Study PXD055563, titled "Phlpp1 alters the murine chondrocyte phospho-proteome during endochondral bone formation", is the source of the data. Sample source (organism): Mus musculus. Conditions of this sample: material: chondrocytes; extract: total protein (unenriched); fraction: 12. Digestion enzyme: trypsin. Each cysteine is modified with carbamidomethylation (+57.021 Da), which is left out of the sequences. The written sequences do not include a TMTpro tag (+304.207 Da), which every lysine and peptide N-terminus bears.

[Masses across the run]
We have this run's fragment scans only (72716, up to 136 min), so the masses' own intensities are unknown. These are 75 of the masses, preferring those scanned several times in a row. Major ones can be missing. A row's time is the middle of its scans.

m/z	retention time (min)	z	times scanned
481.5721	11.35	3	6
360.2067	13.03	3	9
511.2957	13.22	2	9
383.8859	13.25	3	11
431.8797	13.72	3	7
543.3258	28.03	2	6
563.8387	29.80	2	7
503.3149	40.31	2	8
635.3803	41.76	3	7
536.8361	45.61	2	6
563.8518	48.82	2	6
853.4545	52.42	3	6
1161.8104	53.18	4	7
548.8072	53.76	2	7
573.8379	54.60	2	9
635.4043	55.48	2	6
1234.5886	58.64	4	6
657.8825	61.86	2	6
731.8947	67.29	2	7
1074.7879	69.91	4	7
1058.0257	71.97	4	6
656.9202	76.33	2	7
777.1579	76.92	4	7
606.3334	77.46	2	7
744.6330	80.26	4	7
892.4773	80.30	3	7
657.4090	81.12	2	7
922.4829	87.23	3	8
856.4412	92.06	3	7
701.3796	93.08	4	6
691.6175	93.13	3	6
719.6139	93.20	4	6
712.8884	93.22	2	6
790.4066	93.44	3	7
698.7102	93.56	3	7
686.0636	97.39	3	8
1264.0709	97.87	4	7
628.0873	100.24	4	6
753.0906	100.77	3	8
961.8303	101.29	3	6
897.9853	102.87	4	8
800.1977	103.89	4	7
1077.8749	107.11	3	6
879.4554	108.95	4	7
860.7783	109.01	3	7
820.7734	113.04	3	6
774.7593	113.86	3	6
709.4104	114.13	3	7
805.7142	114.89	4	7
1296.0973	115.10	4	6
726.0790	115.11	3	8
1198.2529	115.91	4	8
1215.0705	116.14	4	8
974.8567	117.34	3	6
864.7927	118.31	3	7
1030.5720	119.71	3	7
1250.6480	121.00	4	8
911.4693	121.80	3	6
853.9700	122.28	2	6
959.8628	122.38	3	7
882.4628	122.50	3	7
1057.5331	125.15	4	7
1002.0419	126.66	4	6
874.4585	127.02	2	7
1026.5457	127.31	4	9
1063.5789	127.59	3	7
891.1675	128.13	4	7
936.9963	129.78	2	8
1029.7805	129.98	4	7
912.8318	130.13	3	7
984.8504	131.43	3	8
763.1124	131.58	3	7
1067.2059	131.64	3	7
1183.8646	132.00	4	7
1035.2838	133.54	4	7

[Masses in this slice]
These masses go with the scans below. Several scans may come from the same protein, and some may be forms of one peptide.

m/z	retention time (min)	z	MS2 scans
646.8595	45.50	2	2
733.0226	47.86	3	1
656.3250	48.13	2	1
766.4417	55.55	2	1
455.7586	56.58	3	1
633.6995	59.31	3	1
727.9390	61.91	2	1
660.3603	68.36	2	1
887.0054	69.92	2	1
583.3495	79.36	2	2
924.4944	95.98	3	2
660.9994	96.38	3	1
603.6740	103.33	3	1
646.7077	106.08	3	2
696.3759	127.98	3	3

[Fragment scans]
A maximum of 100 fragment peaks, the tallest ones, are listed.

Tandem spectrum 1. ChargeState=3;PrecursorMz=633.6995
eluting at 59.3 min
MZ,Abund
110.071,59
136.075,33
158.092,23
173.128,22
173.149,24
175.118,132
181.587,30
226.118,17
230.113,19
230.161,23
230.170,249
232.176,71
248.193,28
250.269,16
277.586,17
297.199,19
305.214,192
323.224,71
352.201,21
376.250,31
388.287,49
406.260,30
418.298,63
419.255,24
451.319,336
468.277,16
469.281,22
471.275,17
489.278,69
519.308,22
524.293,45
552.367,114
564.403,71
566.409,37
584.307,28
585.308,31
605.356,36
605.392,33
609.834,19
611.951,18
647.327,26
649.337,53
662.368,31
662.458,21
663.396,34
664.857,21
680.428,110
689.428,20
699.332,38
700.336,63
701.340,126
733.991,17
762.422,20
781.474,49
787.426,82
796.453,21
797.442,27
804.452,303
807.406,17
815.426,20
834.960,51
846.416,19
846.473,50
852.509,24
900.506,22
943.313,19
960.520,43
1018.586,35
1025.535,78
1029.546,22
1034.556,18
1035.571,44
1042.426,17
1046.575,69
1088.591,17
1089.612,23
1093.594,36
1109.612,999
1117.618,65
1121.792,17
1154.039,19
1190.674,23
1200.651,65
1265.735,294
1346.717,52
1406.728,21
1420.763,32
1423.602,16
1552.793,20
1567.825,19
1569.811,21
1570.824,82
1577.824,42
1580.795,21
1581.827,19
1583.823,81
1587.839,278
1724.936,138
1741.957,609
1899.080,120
Identified fragments:
y1: 451.319
b4: 804.452
tag ion: 305.214
y2: 552.367
y3: 680.428
b4-NH3: 787.426
b6: 1046.575
b7: 1117.618
b8-H2O: 1200.651
b1: 418.298
b9: 1346.717
y4: 781.474
a6: 1018.586
y3-NH3: 663.396
y5: 852.509
b5-NH3: 900.506
b6-NH3: 1029.546
b9-H2O 2+: 664.857
b3: 689.428
b8 2+: 609.834
Proposed peptides:
1. IRDDLEATQTK isolated at M+1 [secure]
Protein: A-kinase anchor protein 9 (Akap9, Q70FJ1)

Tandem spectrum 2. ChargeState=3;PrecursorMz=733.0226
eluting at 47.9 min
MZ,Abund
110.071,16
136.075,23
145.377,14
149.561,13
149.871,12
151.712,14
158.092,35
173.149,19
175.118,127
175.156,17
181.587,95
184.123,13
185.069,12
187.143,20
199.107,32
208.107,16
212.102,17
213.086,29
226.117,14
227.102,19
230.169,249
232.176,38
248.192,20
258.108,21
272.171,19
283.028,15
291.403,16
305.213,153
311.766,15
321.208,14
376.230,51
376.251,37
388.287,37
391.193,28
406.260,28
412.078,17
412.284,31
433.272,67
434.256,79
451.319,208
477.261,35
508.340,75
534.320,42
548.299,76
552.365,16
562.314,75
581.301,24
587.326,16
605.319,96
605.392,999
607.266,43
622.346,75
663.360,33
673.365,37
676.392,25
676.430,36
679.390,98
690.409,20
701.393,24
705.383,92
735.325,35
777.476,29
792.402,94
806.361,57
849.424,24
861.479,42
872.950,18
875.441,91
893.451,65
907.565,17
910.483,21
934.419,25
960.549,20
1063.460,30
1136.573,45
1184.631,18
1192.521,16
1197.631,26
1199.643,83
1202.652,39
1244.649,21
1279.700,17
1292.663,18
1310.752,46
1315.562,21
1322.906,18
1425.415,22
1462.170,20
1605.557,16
Identified fragments:
tag ion: 305.213
y1: 175.118
b4: 792.402
b5-H2O: 875.441
b1: 434.256
b2: 562.314
b5: 893.451
y7: 806.361
y5: 607.266
a2: 534.320
y1-NH3: 158.092
y6: 735.325
b3: 663.360
y9: 1063.460
a1: 406.260
y3: 391.193
y8: 934.419
Proposed peptides:
1. EQTETIQEQAQSETDR [secure]
Protein: A-kinase anchor protein 9 (Akap9, Q70FJ1)

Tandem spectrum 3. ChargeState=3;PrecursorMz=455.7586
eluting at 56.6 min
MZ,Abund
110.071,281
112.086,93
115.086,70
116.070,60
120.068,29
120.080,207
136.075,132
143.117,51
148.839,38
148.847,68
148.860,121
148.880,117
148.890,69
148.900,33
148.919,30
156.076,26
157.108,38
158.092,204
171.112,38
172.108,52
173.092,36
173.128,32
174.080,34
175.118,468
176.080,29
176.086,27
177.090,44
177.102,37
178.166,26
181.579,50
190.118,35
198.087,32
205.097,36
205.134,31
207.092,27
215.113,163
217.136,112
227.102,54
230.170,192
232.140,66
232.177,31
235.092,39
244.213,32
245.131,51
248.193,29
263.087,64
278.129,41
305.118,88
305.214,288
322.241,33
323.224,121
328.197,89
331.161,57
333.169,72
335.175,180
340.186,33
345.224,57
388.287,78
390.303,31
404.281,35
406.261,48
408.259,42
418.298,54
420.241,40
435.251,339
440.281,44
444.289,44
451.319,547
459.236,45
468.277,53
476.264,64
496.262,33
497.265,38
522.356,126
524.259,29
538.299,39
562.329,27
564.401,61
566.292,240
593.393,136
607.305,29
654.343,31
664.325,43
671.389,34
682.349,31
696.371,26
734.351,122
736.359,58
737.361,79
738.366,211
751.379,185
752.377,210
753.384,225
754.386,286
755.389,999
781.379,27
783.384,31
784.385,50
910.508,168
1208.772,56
Identified fragments: nothing assigned
Proposed peptides: no peptide assigned

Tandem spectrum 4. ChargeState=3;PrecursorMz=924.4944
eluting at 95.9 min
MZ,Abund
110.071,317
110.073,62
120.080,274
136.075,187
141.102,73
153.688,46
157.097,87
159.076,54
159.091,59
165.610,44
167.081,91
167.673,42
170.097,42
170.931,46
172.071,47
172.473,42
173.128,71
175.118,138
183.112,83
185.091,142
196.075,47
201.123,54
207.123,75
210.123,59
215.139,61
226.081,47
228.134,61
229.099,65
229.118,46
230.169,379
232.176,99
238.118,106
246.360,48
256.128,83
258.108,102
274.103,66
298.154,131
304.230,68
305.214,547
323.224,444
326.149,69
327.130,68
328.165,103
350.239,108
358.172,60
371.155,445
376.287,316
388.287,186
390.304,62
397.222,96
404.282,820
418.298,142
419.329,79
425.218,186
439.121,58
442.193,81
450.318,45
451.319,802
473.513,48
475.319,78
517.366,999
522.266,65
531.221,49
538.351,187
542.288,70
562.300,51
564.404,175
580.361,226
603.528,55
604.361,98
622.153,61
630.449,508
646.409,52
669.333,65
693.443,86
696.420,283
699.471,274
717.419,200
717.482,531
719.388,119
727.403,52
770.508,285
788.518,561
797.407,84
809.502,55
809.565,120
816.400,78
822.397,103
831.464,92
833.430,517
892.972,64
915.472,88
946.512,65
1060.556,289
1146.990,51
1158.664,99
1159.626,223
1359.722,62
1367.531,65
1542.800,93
Identified fragments:
y1: 451.319
tag ion: 305.214
b5: 833.430
b7: 1060.556
y4: 696.420
immonium F: 120.080
b8: 1159.626
y2: 538.351
b1: 418.298
b4: 719.388
b3: 604.361
b2: 475.319
b5-NH3: 816.400
b6: 946.512
a1: 390.304
y5: 809.502
Proposed peptides:
1. LGEDNINVVEGNEQFISASK [secure]
Protein: Serine protease 1 (PRSS1, P00760, Bos taurus), a common contaminant

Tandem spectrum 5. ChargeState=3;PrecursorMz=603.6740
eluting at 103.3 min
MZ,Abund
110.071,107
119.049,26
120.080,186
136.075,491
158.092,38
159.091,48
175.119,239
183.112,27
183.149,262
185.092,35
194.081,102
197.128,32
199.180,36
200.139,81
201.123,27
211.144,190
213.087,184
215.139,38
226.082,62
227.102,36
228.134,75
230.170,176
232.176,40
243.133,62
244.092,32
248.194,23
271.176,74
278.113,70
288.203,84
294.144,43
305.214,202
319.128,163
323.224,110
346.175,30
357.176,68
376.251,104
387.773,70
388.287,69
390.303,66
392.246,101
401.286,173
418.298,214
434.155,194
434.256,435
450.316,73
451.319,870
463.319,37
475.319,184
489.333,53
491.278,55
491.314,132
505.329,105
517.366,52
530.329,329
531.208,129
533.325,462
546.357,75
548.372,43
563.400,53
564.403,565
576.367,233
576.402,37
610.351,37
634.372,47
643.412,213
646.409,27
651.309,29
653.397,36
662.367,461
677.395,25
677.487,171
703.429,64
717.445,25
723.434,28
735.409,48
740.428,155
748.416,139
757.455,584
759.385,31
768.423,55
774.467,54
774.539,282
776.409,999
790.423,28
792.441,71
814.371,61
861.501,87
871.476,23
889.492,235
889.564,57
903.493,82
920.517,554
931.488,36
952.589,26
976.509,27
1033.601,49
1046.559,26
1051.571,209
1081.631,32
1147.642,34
Identified fragments:
b4: 776.409
y6: 757.455
y7: 920.517
immonium Y: 136.075
b2: 533.325
b3: 662.367
b1: 434.256
y4: 530.329
y1: 175.119
b5: 889.492
y5: 643.412
tag ion: 305.214
y3: 401.286
y6-NH3: 740.428
a4: 748.416
a2: 505.329
a5: 861.501
y2: 288.203
y7-NH3: 903.493
int NL-CO: 200.139
int NL: 228.134
y2-NH3: 271.176
int YN: 278.113
int ENL: 357.176
int IE: 243.133
int EN-H2O: 226.082
y8: 1033.601
a3: 634.372
y1-NH3: 158.092
int IE-CO: 215.139
y9: 1147.642
int EN: 244.092
b4-NH3: 759.385
b5-H2O: 871.476
Proposed peptides:
1. EVENLYNIEILR [secure]
Protein: Borealin (Cdca8, Q8BHX3)

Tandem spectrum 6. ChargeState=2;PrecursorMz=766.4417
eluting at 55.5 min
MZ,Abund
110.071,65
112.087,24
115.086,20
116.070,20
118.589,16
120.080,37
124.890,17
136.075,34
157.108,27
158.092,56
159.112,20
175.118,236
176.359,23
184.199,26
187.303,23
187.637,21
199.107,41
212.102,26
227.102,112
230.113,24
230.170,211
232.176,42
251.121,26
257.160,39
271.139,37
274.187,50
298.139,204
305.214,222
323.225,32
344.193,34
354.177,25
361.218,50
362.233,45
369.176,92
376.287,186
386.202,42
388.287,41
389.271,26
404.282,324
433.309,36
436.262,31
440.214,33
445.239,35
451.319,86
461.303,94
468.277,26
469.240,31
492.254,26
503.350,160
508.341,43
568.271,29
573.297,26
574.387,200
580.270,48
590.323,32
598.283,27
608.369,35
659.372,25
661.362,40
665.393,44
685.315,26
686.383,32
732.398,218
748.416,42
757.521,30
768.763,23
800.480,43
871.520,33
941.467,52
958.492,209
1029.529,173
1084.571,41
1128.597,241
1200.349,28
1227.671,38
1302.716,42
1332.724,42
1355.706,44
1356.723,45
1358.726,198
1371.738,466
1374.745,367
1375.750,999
Identified fragments:
b1: 404.282
y11: 1128.597
y1: 175.118
tag ion: 305.214
y7: 732.398
y9: 958.492
int APE: 298.139
b3: 574.387
a1: 376.287
y10: 1029.529
b2: 503.350
int APEA: 369.176
y1-NH3: 158.092
y9-NH3: 941.467
y3: 361.218
y2: 274.187
b5: 800.480
y6: 661.362
y2-NH3: 257.160
int AAQ: 271.139
y4-NH3: 445.239
y3-NH3: 344.193
b6: 871.520
y5: 590.323
int PEAAQT: 598.283
y1-H2O: 157.108
y5-NH3: 573.297
immonium R-NH3: 112.087
Proposed peptides:
1. VVAPEAAQTSVR [secure]
Protein: MKIAA0657 protein (mKIAA0657, Q80TU8)

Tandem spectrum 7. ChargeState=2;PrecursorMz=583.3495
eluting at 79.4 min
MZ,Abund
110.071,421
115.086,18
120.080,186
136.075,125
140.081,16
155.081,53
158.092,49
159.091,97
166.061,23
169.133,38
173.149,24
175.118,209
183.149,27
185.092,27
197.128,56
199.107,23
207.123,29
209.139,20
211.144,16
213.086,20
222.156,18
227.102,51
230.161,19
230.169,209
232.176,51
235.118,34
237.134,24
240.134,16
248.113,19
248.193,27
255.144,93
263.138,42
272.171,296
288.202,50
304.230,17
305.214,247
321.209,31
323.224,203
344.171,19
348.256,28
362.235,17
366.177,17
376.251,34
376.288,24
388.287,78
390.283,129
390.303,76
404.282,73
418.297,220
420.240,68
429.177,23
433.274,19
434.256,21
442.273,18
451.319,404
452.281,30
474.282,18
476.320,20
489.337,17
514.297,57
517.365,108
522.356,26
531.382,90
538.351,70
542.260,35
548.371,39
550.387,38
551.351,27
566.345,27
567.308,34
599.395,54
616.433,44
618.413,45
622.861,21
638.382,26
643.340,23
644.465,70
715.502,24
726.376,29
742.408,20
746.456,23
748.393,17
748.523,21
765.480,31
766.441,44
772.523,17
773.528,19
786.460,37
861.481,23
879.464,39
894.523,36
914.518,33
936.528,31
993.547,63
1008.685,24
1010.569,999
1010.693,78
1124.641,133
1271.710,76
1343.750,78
Identified fragments:
y2: 272.171
tag ion: 305.214
b1: 418.297
y1: 175.118
immonium F: 120.080
b2: 517.365
y2-NH3: 255.144
a1: 390.303
y1-NH3: 158.092
b3: 618.413
b5: 894.523
b4: 765.480
y6: 748.393
Proposed peptides:
1. LVTFEPR [probable]
Protein: DNA-binding protein SMUBP-2 (Ighmbp2, P40694)

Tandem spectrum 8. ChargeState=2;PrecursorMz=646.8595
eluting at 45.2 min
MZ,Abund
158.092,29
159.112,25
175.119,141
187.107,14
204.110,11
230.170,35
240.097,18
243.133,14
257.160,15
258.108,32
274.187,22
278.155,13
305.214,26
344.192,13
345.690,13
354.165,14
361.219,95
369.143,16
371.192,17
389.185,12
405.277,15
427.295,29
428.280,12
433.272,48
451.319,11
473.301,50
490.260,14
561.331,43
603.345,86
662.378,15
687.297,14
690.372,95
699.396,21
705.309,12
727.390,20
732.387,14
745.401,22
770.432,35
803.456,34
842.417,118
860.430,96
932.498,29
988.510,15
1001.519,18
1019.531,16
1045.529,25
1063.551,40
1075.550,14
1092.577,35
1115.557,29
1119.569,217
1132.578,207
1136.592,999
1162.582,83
Identified fragments:
y1: 175.119
b3: 690.372
y3: 361.219
y5: 603.345
b1: 433.272
b2: 561.331
b4: 803.456
y1-NH3: 158.092
b5: 932.498
tag ion: 305.214
y2: 274.187
b6-H2O: 1001.519
int QEL: 371.192
b6: 1019.531
y2-NH3: 257.160
a1: 405.277
a3: 662.378
y4: 490.260
y6: 732.387
y3-NH3: 344.192
Proposed peptides:
1. QQELESVR [secure]
Protein: Switch-associated protein 70 (Swap70, Q6A028)

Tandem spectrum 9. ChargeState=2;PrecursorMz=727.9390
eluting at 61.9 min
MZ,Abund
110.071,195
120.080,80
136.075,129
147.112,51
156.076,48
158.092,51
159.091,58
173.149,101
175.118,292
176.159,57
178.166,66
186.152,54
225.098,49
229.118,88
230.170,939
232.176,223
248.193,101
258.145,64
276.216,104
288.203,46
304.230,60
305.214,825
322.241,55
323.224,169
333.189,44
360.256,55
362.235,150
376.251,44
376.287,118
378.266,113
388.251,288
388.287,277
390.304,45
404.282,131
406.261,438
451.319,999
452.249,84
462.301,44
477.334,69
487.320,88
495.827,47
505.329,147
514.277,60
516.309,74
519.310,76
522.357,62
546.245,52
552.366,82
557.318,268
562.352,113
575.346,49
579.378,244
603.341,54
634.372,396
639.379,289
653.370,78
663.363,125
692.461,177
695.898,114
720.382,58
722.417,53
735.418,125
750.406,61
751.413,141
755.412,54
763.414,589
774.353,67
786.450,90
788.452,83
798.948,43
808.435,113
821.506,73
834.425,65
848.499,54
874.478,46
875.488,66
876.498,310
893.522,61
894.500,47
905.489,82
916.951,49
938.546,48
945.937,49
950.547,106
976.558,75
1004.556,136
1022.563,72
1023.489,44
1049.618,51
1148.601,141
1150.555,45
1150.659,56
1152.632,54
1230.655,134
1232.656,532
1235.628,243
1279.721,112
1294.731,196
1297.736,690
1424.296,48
Identified fragments:
y1: 451.319
tag ion: 305.214
b4: 763.414
b1: 406.261
b3: 634.372
b5: 876.498
y2: 579.378
y3: 692.461
b2: 505.329
b6: 1004.556
a4: 735.418
y2-NH3: 562.352
a1: 378.266
y5: 950.547
b2-H2O: 487.320
a6: 976.558
y6-H2O 2+: 516.309
y4: 821.506
a2: 477.334
a5: 848.499
y6: 1049.618
Proposed peptides:
1. TVEELQK [secure]
Protein: A-kinase anchor protein 9 (Akap9, Q70FJ1)

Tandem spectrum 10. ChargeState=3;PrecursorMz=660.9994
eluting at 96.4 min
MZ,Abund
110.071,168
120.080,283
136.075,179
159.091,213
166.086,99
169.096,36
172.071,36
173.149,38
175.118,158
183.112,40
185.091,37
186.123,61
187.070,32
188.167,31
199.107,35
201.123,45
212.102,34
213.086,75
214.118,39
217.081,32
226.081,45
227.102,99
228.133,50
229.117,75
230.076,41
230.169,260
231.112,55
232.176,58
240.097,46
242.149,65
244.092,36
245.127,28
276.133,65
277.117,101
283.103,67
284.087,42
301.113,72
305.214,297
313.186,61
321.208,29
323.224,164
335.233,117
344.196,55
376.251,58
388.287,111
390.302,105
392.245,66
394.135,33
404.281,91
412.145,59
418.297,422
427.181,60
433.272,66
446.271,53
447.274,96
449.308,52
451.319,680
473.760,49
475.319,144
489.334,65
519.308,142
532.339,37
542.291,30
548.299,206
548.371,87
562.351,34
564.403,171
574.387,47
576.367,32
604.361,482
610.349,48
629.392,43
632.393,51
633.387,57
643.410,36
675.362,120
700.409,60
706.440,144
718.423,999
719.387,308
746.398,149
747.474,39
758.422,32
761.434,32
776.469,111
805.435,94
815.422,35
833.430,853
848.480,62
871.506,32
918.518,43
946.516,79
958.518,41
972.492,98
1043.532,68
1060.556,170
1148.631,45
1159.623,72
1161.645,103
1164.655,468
Relative to scan 4, the neutral mass is about 790.48 Da lighter. The peaks in common include that scan's b1, b2, b3, b4, b5, b6, b7 and b8.
Identified fragments:
b5: 833.430
b3: 604.361
b1: 418.297
b4: 719.387
tag ion: 305.214
immonium F: 120.080
b7: 1060.556
b2: 475.319
a1: 390.302
y2-NH3: 277.117
y1: 166.086
a5: 805.435
b6: 946.516
b8: 1159.623
int EGN: 301.113
b7-NH3: 1043.532
int EGN-H2O: 283.103
y2-H2O: 276.133
int NVV: 313.186
a6: 918.518
b5-H2O: 815.422
a3: 576.367
Proposed peptides:
1. LGEDNINVVEGNEQF [secure]
Protein: Serine protease 1 (PRSS1, P00760, Bos taurus), a common contaminant

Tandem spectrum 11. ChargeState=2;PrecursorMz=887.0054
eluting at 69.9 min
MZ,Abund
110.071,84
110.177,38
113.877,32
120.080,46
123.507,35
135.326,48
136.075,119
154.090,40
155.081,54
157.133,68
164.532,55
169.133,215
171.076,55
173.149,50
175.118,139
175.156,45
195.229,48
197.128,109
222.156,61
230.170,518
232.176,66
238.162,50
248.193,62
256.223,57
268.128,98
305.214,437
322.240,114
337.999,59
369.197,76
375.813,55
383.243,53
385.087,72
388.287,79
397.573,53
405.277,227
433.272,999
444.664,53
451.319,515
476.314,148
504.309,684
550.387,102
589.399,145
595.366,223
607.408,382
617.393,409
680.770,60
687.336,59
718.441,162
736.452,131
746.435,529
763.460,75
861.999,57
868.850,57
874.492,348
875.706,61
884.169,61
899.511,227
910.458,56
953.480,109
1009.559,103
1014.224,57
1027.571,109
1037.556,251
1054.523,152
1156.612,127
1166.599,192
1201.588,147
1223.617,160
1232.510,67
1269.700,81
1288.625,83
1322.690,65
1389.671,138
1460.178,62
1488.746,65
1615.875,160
Identified fragments:
b1: 433.272
b2: 504.309
b4: 746.435
y1: 451.319
tag ion: 305.214
b3: 617.393
y3: 607.408
b5: 874.492
b6: 1037.556
a1: 405.277
y5: 899.511
b7: 1166.599
y4-H2O: 718.441
b8: 1223.617
a2: 476.314
a3: 589.399
y4: 736.452
y7: 1156.612
immonium Y: 136.075
y6: 1027.571
y6-H2O: 1009.559
y2: 550.387
y8: 1269.700
b9: 1322.690
Proposed peptides:
1. QALEQYEGVK [secure]
Protein: Switch-associated protein 70 (Swap70, Q6A028)

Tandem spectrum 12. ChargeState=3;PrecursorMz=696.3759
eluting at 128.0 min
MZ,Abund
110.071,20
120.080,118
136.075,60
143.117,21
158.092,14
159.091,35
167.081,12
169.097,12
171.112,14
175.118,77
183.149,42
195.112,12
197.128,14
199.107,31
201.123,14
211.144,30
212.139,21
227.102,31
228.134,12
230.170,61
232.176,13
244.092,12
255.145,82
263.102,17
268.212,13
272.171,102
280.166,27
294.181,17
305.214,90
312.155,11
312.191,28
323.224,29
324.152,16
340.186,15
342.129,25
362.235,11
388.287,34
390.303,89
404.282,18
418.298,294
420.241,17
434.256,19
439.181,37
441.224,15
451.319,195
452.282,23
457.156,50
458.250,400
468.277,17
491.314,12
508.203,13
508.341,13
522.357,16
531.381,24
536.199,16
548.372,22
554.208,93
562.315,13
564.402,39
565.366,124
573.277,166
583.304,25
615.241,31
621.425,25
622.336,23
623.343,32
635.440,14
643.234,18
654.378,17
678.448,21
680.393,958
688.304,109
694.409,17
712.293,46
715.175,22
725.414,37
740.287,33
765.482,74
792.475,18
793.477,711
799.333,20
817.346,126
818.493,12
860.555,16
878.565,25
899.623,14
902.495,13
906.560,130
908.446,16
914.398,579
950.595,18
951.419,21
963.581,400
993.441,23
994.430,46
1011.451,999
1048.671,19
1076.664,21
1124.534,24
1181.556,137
Identified fragments:
y8: 1011.451
b3: 680.393
b4: 793.477
y7: 914.398
b6: 963.581
y3: 458.250
b1: 418.298
y4: 573.277
y10: 1181.556
b5: 906.560
y6: 817.346
b2: 565.366
immonium F: 120.080
y5: 688.304
y2: 272.171
int PPEDD: 554.208
tag ion: 305.214
a1: 390.303
y2-NH3: 255.145
y1: 175.118
a4: 765.482
int PEDD: 457.156
y8-NH3: 994.430
int LP-CO: 183.149
int PPED: 439.181
immonium W: 159.091
int PPEDDW: 740.287
int PE-CO: 199.107
int PE: 227.102
int LP: 211.144
a5: 878.565
int PED: 342.129
y9: 1124.534
y8-H2O: 993.441
b7: 1076.664
int IG-CO: 143.117
y6-H2O: 799.333
a7: 1048.671
int PEDDW: 643.234
int FD: 263.102
int PPE: 324.152
y3-NH3: 441.224
int IG: 171.112
y1-NH3: 158.092
int PP: 195.112
Proposed peptides:
1. IFDLIGLPPEDDWPR [secure]
Protein: Cyclin-dependent kinase 4 (Cdk4, P30285)

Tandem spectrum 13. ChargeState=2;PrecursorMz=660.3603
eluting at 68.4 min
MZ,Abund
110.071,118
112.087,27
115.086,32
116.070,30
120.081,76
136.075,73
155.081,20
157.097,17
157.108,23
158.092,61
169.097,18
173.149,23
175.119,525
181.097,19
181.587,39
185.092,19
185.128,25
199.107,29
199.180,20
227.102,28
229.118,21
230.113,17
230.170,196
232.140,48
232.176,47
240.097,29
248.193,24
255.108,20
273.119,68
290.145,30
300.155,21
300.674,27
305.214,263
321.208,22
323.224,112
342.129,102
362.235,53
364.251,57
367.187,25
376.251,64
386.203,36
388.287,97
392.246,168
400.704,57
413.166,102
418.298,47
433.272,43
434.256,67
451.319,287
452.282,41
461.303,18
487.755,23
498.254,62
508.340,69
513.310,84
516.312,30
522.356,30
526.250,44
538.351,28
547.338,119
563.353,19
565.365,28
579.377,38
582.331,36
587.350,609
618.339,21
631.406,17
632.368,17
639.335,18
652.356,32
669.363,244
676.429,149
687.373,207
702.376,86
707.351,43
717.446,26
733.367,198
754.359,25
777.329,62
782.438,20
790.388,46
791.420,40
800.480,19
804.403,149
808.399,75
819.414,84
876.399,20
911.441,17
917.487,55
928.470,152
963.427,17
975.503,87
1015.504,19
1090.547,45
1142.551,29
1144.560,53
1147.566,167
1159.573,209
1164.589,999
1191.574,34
Identified fragments:
y5: 587.350
y1: 175.119
tag ion: 305.214
b4: 733.367
b1: 392.246
y8: 928.470
b5: 804.403
int PEDA: 413.166
int PED: 342.129
y6: 702.376
y2-NH3: 273.119
y1-NH3: 158.092
a1: 364.251
b6: 917.487
int PEDAL: 526.250
y3-NH3: 386.203
y2: 290.145
y4: 516.312
immonium R-NH3: 112.087
y1-H2O: 157.108
int DAL: 300.155
b3: 618.339
int PEDALL: 639.335
a2: 461.303
y8-NH3: 911.441
Proposed peptides:
1. SPEDALLDR [secure]
Protein: A-kinase anchor protein 9 (Akap9, Q70FJ1)

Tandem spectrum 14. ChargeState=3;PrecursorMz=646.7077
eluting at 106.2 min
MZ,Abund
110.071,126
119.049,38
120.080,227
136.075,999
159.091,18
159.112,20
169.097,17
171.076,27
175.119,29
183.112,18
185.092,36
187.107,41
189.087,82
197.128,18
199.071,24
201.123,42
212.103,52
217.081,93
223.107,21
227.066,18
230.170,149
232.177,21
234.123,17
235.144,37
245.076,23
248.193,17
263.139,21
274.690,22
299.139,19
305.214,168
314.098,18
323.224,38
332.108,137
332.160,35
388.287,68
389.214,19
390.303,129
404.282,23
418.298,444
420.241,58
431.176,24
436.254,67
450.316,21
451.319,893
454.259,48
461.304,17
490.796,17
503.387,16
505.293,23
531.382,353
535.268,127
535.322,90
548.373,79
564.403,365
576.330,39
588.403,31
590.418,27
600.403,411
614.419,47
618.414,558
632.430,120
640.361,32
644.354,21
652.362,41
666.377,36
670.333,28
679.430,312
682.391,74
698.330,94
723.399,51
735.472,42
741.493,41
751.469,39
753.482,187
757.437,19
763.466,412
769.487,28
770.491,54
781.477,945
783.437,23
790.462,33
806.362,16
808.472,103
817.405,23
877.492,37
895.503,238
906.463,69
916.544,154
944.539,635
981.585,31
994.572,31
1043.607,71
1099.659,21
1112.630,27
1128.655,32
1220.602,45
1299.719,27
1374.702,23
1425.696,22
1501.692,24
Identified fragments:
immonium Y: 136.075
b4: 781.477
y1: 451.319
b5: 944.539
b3: 618.414
b1: 418.298
b4-H2O: 763.466
b3-H2O: 600.403
y2: 564.403
b2: 531.382
y3: 679.430
y5: 895.503
a4: 753.482
tag ion: 305.214
a5: 916.544
int SED: 332.108
a1: 390.303
y4: 808.472
int SE: 217.081
int SE-CO: 189.087
b6: 1043.607
int IS: 201.123
int VS: 187.107
int YV-CO: 235.144
y5-H2O: 877.492
y4-H2O: 790.462
y6: 994.572
a3: 590.418
b7-H2O: 1112.630
int SE-H2O: 199.071
int VSED: 431.176
b9: 1374.702
int ED: 245.076
int YV: 263.139
int VS-CO: 159.112
int IS-H2O: 183.112
int SED-H2O: 314.098
int ED-H2O: 227.066
int VS-H2O: 169.097
a2: 503.387
Proposed peptides:
1. IISYYVSEDLK [secure]
Protein: Switch-associated protein 70 (Swap70, Q6A028)

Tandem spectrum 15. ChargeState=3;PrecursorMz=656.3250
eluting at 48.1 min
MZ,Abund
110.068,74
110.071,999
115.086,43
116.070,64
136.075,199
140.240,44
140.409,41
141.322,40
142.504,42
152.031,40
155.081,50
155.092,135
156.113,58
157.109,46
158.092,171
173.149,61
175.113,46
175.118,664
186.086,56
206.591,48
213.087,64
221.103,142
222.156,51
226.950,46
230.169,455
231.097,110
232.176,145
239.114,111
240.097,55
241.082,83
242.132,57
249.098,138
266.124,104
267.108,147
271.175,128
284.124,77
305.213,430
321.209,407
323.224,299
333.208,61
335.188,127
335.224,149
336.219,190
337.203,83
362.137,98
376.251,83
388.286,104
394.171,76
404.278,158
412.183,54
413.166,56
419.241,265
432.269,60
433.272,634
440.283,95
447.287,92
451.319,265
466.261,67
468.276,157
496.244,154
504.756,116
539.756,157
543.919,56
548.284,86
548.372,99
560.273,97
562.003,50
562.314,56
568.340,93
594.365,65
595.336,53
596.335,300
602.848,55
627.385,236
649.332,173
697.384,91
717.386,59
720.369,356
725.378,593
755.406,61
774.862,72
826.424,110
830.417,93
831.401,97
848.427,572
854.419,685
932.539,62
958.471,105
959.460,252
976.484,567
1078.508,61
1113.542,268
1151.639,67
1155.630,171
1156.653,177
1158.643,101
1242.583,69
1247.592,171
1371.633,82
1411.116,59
Identified fragments:
immonium H: 110.071
b4: 854.419
y1: 175.118
b1: 433.272
b3: 725.378
y7: 848.427
y8: 976.484
tag ion: 305.213
y6: 720.369
b2: 596.335
y9: 1113.542
y3: 419.241
y8-NH3: 959.460
immonium Y: 136.075
y5: 649.332
y1-NH3: 158.092
b7: 1247.592
b5 2+: 496.244
int EH: 267.108
int EH-H2O: 249.098
y2-NH3: 271.175
int EH-CO: 239.114
a4: 826.424
int TE: 231.097
y8-H2O: 958.471
int HQ: 266.124
int TEM: 362.137
b6 2+: 560.273
y7-NH3: 831.401
y7-H2O: 830.417
a2: 568.340
a3: 697.384
y4: 548.284
y11: 1371.633
b10 2+: 774.862
y10: 1242.583
int TE-H2O: 213.087
y1-H2O: 157.109
Proposed peptides:
1. QYEEHQQATEMLR [secure]
Protein: A-kinase anchor protein 9 (Akap9, Q70FJ1)

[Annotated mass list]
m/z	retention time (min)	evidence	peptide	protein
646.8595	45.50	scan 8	QQELESVR	Swap70
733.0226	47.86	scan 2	EQTETIQEQAQSETDR	Akap9
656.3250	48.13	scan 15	QYEEHQQATEMLR	Akap9
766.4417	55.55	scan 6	VVAPEAAQTSVR	MKIAA0657 protein (Q80TU8)
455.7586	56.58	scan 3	unknown	-
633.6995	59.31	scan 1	IRDDLEATQTK isolated at M+1	Akap9
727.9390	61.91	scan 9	TVEELQK	Akap9
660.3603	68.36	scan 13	SPEDALLDR	Akap9
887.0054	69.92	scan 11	QALEQYEGVK	Swap70
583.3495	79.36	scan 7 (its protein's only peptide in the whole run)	LVTFEPR	Ighmbp2 (rests on one peptide)
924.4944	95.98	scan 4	LGEDNINVVEGNEQFISASK	PRSS1 of Bos taurus, a contaminant
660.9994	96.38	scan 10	LGEDNINVVEGNEQF	PRSS1 of Bos taurus, a contaminant
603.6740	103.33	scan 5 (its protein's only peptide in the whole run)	EVENLYNIEILR	Cdca8 (rests on one peptide)
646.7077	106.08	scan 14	IISYYVSEDLK	Swap70
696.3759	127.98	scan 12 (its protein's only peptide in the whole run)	IFDLIGLPPEDDWPR	Cdk4 (rests on one peptide)

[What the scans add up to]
- Scans 1, 2, 9, 13 and 15: 5 peptides of A-kinase anchor protein 9 (Akap9, Q70FJ1). These scans cover residues 379-385, 853-863, 1558-1570, 1668-1676 and 2476-2491 of its 3797 residues.
- Scans 4 and 10: 2 peptides of Serine protease 1 (PRSS1, P00760, Bos taurus), a common contaminant. These scans cover residues 73-92 of its 246 residues.
- Scans 8, 11 and 14: 3 peptides of Switch-associated protein 70 (Swap70, Q6A028). These scans cover residues 238-248, 352-359 and 512-521 of its 585 residues.